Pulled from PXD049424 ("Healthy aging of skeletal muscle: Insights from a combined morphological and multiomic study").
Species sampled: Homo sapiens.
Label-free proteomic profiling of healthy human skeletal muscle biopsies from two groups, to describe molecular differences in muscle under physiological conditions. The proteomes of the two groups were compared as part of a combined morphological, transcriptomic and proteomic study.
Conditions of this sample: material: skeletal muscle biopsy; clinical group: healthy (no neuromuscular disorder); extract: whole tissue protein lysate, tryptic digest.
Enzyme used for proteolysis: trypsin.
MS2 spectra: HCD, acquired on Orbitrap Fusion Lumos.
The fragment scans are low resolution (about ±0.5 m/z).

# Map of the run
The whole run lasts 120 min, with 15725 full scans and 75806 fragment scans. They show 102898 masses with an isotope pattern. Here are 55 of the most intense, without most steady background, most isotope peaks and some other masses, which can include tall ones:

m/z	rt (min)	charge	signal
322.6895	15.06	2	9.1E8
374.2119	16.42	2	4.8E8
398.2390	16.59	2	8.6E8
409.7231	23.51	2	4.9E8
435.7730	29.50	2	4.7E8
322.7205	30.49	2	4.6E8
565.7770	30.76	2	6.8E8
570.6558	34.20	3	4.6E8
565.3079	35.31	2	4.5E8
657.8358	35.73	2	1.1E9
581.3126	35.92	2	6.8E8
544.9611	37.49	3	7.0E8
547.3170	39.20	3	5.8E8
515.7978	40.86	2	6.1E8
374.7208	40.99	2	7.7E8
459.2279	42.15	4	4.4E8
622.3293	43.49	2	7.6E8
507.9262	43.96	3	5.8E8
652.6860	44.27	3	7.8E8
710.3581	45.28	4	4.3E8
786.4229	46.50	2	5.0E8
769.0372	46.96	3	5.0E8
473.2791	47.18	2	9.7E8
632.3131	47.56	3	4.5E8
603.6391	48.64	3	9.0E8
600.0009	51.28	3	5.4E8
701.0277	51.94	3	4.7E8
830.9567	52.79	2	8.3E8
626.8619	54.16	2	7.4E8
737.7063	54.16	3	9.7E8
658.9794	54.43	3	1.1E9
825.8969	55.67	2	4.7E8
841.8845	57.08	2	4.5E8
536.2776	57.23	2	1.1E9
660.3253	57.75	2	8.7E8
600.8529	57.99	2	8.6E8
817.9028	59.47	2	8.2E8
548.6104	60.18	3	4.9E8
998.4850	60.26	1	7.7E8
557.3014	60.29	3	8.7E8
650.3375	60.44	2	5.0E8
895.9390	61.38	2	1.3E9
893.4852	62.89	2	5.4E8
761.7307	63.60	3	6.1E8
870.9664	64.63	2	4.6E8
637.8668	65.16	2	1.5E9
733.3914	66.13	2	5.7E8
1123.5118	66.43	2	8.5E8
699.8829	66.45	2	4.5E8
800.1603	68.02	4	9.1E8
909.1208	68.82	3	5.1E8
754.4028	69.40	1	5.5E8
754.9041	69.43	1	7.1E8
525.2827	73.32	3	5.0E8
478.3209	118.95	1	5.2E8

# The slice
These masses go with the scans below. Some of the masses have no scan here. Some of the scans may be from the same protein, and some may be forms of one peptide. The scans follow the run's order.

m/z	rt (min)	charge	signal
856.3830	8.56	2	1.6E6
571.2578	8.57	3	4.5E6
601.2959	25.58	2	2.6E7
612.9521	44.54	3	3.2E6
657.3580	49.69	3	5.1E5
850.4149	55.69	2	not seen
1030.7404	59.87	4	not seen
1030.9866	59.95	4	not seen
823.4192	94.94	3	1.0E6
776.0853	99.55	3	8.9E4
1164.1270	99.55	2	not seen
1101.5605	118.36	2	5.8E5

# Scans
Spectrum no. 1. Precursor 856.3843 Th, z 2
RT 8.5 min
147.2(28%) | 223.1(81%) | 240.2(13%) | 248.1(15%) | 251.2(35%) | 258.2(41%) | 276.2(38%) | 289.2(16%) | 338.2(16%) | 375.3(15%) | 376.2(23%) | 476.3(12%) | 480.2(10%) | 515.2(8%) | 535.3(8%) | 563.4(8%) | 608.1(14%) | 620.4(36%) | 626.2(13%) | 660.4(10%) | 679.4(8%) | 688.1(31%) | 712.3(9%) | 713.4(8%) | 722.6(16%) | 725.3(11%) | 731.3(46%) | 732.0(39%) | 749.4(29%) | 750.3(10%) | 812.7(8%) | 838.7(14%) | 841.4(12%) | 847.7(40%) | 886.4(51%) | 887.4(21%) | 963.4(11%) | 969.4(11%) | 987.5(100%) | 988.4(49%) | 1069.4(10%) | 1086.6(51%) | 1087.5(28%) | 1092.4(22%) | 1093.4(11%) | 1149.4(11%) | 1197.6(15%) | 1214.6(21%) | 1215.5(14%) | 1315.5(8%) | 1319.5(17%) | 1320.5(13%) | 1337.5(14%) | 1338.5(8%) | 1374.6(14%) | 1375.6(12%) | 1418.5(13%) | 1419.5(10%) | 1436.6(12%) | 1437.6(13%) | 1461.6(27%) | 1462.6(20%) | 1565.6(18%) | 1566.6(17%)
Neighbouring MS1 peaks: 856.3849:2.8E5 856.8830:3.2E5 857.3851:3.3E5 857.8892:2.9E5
What it could be:
1) SYSC(+57.02)QVTHEGSTVEK [0.99]
Ions assigned:
- 147.2: y1
- 223.1: a2
- 251.2: b2
- 276.2: y2
- 338.2: b3
- 375.3: y3
- 476.3: y4
- 480.2: b4-H2O
- 563.4: y5
- 608.1: y11++ or b5-H2O
- 620.4: y6
- 626.2: b5
- 688.1: y12++
- 725.3: b6
- 731.3: y13++
- 749.4: y7
- 750.3: y7 iso1
- 847.7: p-H2O++
- 886.4: y8
- 887.4: y8 iso1
- 963.4: b8
- 969.4: y9-H2O
- 987.5: y9
- 988.4: y9 iso1
- 1086.6: y10
- 1087.5: y10 iso1
- 1092.4: b9
- 1093.4: b9 iso1
- 1149.4: b10
- 1197.6: y11-NH3
- 1214.6: y11
- 1215.5: y11 iso1
- 1319.5: b12-H2O
- 1337.5: b12
- 1338.5: b12 iso1
- 1374.6: y12
- 1375.6: y12 iso1
- 1418.5: b13-H2O
- 1419.5: b13-H2O iso1
- 1436.6: b13
- 1437.6: b13 iso1
- 1461.6: y13
- 1462.6: y13 iso1
- 1565.6: b14
- 1566.6: b14 iso1

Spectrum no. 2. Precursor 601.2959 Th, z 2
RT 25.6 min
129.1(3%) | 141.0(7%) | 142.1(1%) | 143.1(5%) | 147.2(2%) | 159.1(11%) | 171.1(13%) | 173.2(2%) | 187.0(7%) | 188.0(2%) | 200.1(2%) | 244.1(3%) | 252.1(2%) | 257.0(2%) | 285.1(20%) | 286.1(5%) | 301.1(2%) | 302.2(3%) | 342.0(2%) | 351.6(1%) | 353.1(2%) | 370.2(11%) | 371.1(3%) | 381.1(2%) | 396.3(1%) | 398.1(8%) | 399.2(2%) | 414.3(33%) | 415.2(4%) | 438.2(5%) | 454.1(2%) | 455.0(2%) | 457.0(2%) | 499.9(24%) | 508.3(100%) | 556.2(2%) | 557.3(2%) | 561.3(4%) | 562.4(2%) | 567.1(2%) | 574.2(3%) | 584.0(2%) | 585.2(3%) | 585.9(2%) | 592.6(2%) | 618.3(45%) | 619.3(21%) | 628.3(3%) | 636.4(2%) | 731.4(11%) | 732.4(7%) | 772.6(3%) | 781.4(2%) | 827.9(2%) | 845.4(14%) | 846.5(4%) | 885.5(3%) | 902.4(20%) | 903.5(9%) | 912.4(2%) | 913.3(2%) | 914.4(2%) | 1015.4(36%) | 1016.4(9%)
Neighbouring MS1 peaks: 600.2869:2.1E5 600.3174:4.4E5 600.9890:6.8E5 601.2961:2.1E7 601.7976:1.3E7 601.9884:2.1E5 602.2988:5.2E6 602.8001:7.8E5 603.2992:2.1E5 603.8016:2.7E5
What it could be: unidentified

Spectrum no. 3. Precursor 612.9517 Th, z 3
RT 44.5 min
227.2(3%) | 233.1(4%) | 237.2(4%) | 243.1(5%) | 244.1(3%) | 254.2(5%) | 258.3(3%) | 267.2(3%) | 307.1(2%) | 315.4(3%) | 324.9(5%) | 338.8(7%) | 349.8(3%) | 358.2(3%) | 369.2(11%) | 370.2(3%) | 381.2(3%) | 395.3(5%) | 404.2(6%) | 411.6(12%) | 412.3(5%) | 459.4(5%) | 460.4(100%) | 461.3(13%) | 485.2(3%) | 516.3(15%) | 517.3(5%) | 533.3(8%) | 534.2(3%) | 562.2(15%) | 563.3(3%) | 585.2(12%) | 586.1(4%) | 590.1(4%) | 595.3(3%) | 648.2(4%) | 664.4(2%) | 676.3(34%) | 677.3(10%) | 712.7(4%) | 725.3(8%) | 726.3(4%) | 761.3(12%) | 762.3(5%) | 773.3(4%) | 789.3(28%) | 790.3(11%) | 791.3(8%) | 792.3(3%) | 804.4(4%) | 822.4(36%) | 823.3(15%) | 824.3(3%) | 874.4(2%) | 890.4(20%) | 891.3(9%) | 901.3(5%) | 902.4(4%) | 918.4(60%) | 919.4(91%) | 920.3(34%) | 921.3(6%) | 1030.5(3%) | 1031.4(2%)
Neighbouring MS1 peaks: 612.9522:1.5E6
What it could be: not identified

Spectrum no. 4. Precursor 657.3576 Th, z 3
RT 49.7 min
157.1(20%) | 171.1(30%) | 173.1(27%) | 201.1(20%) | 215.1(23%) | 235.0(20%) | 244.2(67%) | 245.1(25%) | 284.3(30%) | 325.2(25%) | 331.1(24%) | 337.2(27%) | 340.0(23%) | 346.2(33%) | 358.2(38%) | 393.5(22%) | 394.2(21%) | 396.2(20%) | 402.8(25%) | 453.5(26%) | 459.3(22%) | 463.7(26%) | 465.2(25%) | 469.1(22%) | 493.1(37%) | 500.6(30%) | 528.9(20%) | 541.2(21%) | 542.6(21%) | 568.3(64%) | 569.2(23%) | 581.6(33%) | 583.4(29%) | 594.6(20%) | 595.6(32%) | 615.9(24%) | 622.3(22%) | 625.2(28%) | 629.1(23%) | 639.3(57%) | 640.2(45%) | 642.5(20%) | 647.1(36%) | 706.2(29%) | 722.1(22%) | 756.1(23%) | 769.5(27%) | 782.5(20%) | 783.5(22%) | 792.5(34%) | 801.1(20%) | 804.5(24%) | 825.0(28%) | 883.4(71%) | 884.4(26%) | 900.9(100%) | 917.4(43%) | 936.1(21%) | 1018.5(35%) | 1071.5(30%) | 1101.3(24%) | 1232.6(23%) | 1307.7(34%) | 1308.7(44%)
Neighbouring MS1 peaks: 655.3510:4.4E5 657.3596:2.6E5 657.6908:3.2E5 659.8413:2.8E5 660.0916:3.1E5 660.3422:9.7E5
What it could be:
1) VALKGNIETN(+0.98)HNLPPSHK [0.50]
2) VALKGNIETNHNLPPSHK as its M+1 isotope [0.35]
Deamidation and a 13C precursor both add about 1 Da.
Ions assigned (first sequence):
- 171.1: b2
- 284.3: b3 or y2
- 583.4: b6
- 647.1: b12++
- 792.5: y7
- 900.9: y16++
- 936.1: y17++

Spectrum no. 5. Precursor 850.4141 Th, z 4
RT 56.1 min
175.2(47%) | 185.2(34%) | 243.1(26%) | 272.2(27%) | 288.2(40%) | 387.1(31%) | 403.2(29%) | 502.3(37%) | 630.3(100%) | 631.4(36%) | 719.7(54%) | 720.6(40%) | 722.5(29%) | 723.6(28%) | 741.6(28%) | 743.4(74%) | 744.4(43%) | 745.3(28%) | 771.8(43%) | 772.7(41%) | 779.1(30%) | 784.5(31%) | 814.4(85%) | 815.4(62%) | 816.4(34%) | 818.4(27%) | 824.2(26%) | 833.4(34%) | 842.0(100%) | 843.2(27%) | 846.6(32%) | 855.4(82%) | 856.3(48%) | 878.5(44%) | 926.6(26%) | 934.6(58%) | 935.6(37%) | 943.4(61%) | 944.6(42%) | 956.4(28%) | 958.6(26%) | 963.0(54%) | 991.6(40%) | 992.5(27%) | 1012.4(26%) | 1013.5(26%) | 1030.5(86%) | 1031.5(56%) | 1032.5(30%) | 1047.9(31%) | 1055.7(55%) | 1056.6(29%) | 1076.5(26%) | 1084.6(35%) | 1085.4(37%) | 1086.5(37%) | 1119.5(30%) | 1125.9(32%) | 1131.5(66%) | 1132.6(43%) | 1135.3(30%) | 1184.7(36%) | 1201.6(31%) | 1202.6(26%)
What it could be:
1) KAVLASMDNENMHTPDIGGQGTTSEAIQDVIR [0.99]
Ions assigned:
- 175.2: y1
- 288.2: y2
- 387.1: y3
- 502.3: y4
- 630.3: y5
- 631.4: y5 iso1
- 743.4: y6
- 744.4: y6 iso1
- 771.8: b14++
- 814.4: y7
- 926.6: y8-NH3
- 934.6: b17++
- 943.4: y8
- 944.6: y8 iso1
- 963.0: b18++
- 991.6: b19++
- 1013.5: y9-NH3
- 1030.5: y9
- 1031.5: y9 iso1
- 1047.9: y20++
- 1055.7: b20++
- 1131.5: y10
- 1132.6: y10 iso1

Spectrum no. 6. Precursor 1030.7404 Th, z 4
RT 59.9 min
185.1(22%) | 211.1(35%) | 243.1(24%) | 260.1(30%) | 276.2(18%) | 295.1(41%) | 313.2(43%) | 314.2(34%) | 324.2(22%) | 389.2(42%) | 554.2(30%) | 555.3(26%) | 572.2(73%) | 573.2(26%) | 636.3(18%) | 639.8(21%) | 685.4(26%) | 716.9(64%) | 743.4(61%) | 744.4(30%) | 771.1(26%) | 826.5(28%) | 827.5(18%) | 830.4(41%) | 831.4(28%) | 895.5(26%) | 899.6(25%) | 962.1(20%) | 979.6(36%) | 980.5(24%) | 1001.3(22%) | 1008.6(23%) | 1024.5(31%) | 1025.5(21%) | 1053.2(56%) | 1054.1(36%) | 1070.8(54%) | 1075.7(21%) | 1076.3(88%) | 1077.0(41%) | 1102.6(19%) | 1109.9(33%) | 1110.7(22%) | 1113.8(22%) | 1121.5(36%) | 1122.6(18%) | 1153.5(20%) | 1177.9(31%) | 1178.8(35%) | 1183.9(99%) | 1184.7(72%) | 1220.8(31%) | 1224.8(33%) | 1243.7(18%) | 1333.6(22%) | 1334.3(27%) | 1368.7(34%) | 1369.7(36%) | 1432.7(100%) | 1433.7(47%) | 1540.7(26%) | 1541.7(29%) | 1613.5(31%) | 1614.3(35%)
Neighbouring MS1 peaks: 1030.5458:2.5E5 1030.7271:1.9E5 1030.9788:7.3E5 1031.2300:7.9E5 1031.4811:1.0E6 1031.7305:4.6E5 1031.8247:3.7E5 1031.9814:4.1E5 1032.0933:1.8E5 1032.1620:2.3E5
What it could be:
1) SGDPSQPLLPQHSSLETQLFC(+57.02)EQGDGGTEGHSPSGILEK [0.90]
Ions assigned:
- 260.1: b3
- 276.2: y2
- 389.2: y3
- 554.2: b6-H2O
- 572.2: b6
- 573.2: b6 iso1
- 743.4: y7
- 744.4: y7 iso1
- 771.1: y16++
- 830.4: y8
- 831.4: y8 iso1
- 895.5: b9
- 899.6: y18++
- 979.6: y19++
- 1008.6: b19++
- 1024.5: y10
- 1025.5: y10 iso1
- 1053.2: y20++
- 1102.6: b11-H2O
- 1109.9: y21++
- 1113.8: y31+++
- 1153.5: y11
- 1183.9: y33+++
- 1368.7: y14
- 1369.7: y14 iso1
- 1540.7: y16
- 1541.7: y16 iso1
- 1613.5: y30++

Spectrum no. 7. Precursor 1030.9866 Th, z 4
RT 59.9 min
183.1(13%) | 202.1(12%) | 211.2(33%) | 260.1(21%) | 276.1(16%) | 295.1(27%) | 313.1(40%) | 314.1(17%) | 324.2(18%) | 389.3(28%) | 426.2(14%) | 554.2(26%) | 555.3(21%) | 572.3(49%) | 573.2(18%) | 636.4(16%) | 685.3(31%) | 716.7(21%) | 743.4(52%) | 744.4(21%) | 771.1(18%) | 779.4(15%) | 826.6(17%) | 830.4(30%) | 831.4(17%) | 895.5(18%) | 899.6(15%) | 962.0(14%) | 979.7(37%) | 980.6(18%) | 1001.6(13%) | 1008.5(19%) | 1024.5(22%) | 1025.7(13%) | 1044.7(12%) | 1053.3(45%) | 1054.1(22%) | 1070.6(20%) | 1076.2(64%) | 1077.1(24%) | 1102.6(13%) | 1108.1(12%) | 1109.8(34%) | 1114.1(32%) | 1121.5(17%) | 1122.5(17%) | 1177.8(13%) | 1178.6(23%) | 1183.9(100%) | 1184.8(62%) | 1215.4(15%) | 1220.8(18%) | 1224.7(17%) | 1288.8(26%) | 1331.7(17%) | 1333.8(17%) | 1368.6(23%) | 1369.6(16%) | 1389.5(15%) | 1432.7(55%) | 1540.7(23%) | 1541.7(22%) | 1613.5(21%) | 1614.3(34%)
What it could be:
1) SGDPSQPLLPQHSSLETQLFC(+57.02)EQGDGGTEGHSPSGILEK as its M+1 isotope [0.70]
2) SGDPSQPLLPQHSSLETQLFC(+57.02)EQ(+0.98)GDGGTEGHSPSGILEK [0.10]
Ions assigned (first sequence):
- 260.1: b3
- 276.1: y2
- 389.3: y3
- 426.2: b5-H2O
- 554.2: b6-H2O
- 572.3: b6
- 573.2: b6 iso1
- 743.4: y7
- 744.4: y7 iso1
- 771.1: y16++
- 830.4: y8
- 831.4: y8 iso1
- 895.5: b9
- 899.6: y18++
- 979.7: y19++
- 1008.5: b19++
- 1024.5: y10
- 1025.7: y10 iso1
- 1053.3: y20++
- 1076.2: y30+++
- 1102.6: b11-H2O
- 1109.8: y21++
- 1183.9: y33+++
- 1288.8: y24++
- 1368.6: y14
- 1369.6: y14 iso1
- 1540.7: y16
- 1541.7: y16 iso1
- 1613.5: y30++

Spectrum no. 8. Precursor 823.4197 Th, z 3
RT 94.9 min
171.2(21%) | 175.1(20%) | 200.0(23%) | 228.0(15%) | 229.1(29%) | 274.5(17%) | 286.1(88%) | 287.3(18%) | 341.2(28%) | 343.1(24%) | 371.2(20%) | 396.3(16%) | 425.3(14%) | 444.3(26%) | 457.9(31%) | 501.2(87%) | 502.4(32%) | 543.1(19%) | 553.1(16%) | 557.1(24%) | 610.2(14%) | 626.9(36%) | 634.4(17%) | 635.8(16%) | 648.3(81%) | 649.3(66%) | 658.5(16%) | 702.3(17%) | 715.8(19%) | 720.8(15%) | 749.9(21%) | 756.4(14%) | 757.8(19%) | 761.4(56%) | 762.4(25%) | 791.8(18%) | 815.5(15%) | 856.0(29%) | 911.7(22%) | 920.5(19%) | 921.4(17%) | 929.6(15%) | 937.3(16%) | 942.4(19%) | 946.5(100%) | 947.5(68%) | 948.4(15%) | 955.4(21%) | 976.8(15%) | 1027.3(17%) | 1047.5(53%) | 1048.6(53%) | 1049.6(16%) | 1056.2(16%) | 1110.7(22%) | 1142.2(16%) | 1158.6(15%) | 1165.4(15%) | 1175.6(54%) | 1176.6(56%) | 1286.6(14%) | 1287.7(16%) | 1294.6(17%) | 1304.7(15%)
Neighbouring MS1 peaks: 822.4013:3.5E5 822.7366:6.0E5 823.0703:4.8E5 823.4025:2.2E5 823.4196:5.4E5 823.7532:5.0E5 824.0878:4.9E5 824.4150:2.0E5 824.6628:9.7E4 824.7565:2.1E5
What it could be:
1) GLDLNGGPDDPLQQ(+0.98)TGQLFGGLVR [0.40]
2) GLDLNGGPDDPLQQTGQ(+0.98)LFGGLVR [0.25]
3) GLDLNGGPDDPLQ(+0.98)QTGQLFGGLVR [0.20]
4) GLDLN(+0.98)GGPDDPLQQTGQLFGGLVR [0.10]
The fragments leave the site open.
Ions assigned (first sequence):
- 171.2: b2
- 175.1: y1
- 286.1: b3
- 371.2: a4
- 444.3: y4
- 501.2: y5
- 610.2: b7-NH3
- 648.3: y6
- 702.3: b14-H2O++
- 757.8: y14++
- 761.4: y7
- 762.4: y7 iso1
- 815.5: y15++
- 929.6: y9-NH3
- 937.3: b10-NH3
- 946.5: y9
- 947.5: y9 iso1
- 1047.5: y10
- 1158.6: y11-H2O
- 1176.6: y11
- 1304.7: y12

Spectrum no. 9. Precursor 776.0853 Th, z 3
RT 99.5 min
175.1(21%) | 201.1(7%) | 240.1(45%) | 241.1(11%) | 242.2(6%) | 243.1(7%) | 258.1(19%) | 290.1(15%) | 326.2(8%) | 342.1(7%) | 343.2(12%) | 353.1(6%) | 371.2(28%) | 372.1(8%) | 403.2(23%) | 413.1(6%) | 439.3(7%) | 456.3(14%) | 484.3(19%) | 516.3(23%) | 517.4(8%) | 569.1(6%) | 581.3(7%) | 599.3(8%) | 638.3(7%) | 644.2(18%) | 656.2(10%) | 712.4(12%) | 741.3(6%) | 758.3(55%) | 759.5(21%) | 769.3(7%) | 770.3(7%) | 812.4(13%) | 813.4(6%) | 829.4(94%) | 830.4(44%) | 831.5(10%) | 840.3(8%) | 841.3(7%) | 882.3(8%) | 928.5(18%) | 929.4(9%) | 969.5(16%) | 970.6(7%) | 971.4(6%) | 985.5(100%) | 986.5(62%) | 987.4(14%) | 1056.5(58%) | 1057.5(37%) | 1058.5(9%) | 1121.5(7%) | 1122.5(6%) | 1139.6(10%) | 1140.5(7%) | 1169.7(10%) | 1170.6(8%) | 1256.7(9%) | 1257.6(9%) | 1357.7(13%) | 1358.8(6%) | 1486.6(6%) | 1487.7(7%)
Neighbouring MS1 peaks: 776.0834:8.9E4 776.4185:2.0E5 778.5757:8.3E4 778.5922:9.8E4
What it could be:
1) GTVLLDLQETSLAGVANQLLDR [0.90]
Ions assigned:
- 175.1: y1
- 240.1: b3-H2O
- 258.1: b3
- 290.1: y2
- 343.2: a4
- 353.1: b4-H2O
- 371.2: b4
- 372.1: b4 iso1
- 403.2: y3
- 484.3: b5
- 516.3: y4
- 517.4: y4 iso1
- 581.3: b6-H2O
- 599.3: b6
- 644.2: y5
- 712.4: b7
- 741.3: y6-NH3
- 758.3: y6
- 759.5: y6 iso1
- 812.4: y7-NH3
- 813.4: y7-NH3 iso1
- 829.4: y7
- 830.4: y7 iso1
- 840.3: b8
- 928.5: y8
- 929.4: y8 iso1
- 969.5: b9
- 970.6: b9 iso1
- 985.5: y9
- 986.5: y9 iso1
- 1056.5: y10
- 1057.5: y10 iso1
- 1139.6: b11-H2O
- 1169.7: y11
- 1170.6: y11 iso1
- 1256.7: y12
- 1257.6: y12 iso1
- 1357.7: y13
- 1358.8: y13 iso1
- 1486.6: y14
- 1487.7: y14 iso1

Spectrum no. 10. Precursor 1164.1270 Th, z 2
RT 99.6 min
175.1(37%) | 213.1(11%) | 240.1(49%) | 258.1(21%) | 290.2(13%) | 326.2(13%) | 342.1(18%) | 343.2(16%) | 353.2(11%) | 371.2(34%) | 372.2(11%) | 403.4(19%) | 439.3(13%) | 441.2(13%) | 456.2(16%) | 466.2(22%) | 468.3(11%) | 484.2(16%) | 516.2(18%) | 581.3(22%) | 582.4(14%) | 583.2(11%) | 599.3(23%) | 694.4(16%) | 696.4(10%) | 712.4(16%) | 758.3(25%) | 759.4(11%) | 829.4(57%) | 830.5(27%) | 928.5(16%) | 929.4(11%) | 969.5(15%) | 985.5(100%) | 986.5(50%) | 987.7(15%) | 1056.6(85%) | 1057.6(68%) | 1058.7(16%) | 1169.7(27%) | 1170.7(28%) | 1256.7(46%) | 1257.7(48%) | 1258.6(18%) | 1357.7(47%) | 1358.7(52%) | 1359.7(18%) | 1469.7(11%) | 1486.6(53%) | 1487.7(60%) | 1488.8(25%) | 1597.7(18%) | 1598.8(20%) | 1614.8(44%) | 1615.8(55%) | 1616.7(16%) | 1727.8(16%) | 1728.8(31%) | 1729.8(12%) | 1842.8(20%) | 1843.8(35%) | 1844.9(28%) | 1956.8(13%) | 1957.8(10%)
What it could be:
1) GTVLLDLQETSLAGVANQ(+0.98)LLDR [0.25]
2) GTVLLDLQETSLAGVAN(+0.98)QLLDR [0.20]
3) GTVLLDLQ(+0.98)ETSLAGVANQLLDR [0.15]
4) GTVLLDLQETSLAGVANQLLDR as its M+1 isotope [0.05]
Ions assigned (first sequence):
- 175.1: y1
- 240.1: b3-H2O
- 258.1: b3
- 290.2: y2
- 353.2: b4-H2O
- 371.2: b4
- 372.2: b4 iso1
- 403.4: y3
- 456.2: a5
- 466.2: b5-H2O
- 484.2: b5
- 516.2: y4
- 581.3: b6-H2O
- 599.3: b6
- 694.4: b7-H2O
- 712.4: b7
- 969.5: b9
- 986.5: y9
- 987.7: y9 iso1
- 1057.6: y10
- 1058.7: y10 iso1
- 1170.7: y11
- 1257.7: y12
- 1258.6: y12 iso1
- 1358.7: y13
- 1359.7: y13 iso1
- 1469.7: y14-H2O
- 1487.7: y14
- 1488.8: y14 iso1
- 1597.7: y15-H2O
- 1598.8: y15-NH3
- 1615.8: y15
- 1616.7: y15 iso1
- 1728.8: y16
- 1729.8: y16 iso1
- 1843.8: y17
- 1844.9: y17 iso1

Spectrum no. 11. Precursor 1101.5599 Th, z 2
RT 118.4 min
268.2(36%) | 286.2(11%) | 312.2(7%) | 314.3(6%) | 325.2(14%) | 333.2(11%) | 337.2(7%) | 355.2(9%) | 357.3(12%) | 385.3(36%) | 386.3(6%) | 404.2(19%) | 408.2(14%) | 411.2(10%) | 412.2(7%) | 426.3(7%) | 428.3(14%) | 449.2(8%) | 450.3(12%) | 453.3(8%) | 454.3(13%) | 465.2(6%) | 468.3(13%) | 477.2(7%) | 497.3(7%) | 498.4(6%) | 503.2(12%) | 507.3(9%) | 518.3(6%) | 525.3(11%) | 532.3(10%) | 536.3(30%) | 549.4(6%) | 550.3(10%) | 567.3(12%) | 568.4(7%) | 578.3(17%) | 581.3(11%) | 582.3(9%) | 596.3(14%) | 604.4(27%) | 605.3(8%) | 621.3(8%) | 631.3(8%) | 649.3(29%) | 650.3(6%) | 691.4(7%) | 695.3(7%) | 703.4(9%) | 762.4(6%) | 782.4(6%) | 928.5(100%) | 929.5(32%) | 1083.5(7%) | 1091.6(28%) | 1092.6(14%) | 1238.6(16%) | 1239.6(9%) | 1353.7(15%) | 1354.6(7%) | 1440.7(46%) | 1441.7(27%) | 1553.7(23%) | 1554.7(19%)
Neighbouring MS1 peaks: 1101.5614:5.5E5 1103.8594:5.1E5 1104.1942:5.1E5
What it could be:
1) ATLVC(+47.98)LISDFYPGAVTVAWK [0.90]
Ions assigned:
- 268.2: b3-H2O
- 286.2: b3
- 333.2: y2
- 357.3: a4
- 385.3: b4
- 404.2: y3
- 503.2: y4
- 518.3: b5-H2O
- 536.3: b5
- 604.4: y5
- 605.3: y5 iso1
- 621.3: a6
- 631.3: b6-H2O
- 649.3: b6
- 650.3: b6 iso1
- 703.4: y6
- 762.4: b7
- 928.5: y9
- 929.5: y9 iso1
- 1083.5: a10
- 1091.6: y10
- 1238.6: y11
- 1239.6: y11 iso1
- 1353.7: y12 or b12-H2O
- 1440.7: y13
- 1441.7: y13 iso1
- 1553.7: y14
- 1554.7: y14 iso1

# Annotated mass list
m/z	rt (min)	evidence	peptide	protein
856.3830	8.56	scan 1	SYSC(+57.02)QVTHEGSTVEK	Immunoglobulin lambda-1 light chain (P0DOX8) (or a close relative)
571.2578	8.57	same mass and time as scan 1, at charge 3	SYSC(+57.02)QVTHEGSTVEK	Immunoglobulin lambda-1 light chain (P0DOX8) (or a close relative)
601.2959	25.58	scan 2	unlabelled	-
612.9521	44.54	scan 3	unlabelled	-
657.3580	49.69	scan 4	VALKGNIETN(+0.98)HNLPPSHK (uncertain)	IDH3G
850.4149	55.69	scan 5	KAVLASMDNENMHTPDIGGQGTTSEAIQDVIR	IDH3G
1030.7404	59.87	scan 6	SGDPSQPLLPQHSSLETQLFC(+57.02)EQGDGGTEGHSPSGILEK	SLC4A1
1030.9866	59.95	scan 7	SGDPSQPLLPQHSSLETQLFC(+57.02)EQGDGGTEGHSPSGILEK as its M+1 isotope (uncertain)	SLC4A1, if the peptide is right
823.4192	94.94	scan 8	GLDLNGGPDDPLQQ(+0.98)TGQLFGGLVR (site uncertain)	SLC4A1
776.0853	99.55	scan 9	GTVLLDLQETSLAGVANQLLDR	SLC4A1
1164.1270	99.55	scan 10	GTVLLDLQETSLAGVANQ(+0.98)LLDR (only a guess)	SLC4A1, if the peptide is right
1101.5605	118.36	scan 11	ATLVC(+47.98)LISDFYPGAVTVAWK	Immunoglobulin lambda-1 light chain (P0DOX8) (or a close relative)

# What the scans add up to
- Scans 1 and 11: 2 peptides of Immunoglobulin lambda-1 light chain (P0DOX8). These scans cover residues 134-153 and 194-208 of its 216 residues. Each could also come from a close relative.
- Scans 4 and 5: 2 peptides of Isocitrate dehydrogenase [NAD] subunit gamma, mitochondrial (IDH3G, P51553). These scans cover residues 112-129 and 350-381 of its 393 residues.
- Scans 6, 8 and 9: 3 peptides of Band 3 anion transport protein (SLC4A1, P02730). These scans cover residues 117-138, 181-219 and 361-384 of its 911 residues. Scans 7 and 10 may belong here too.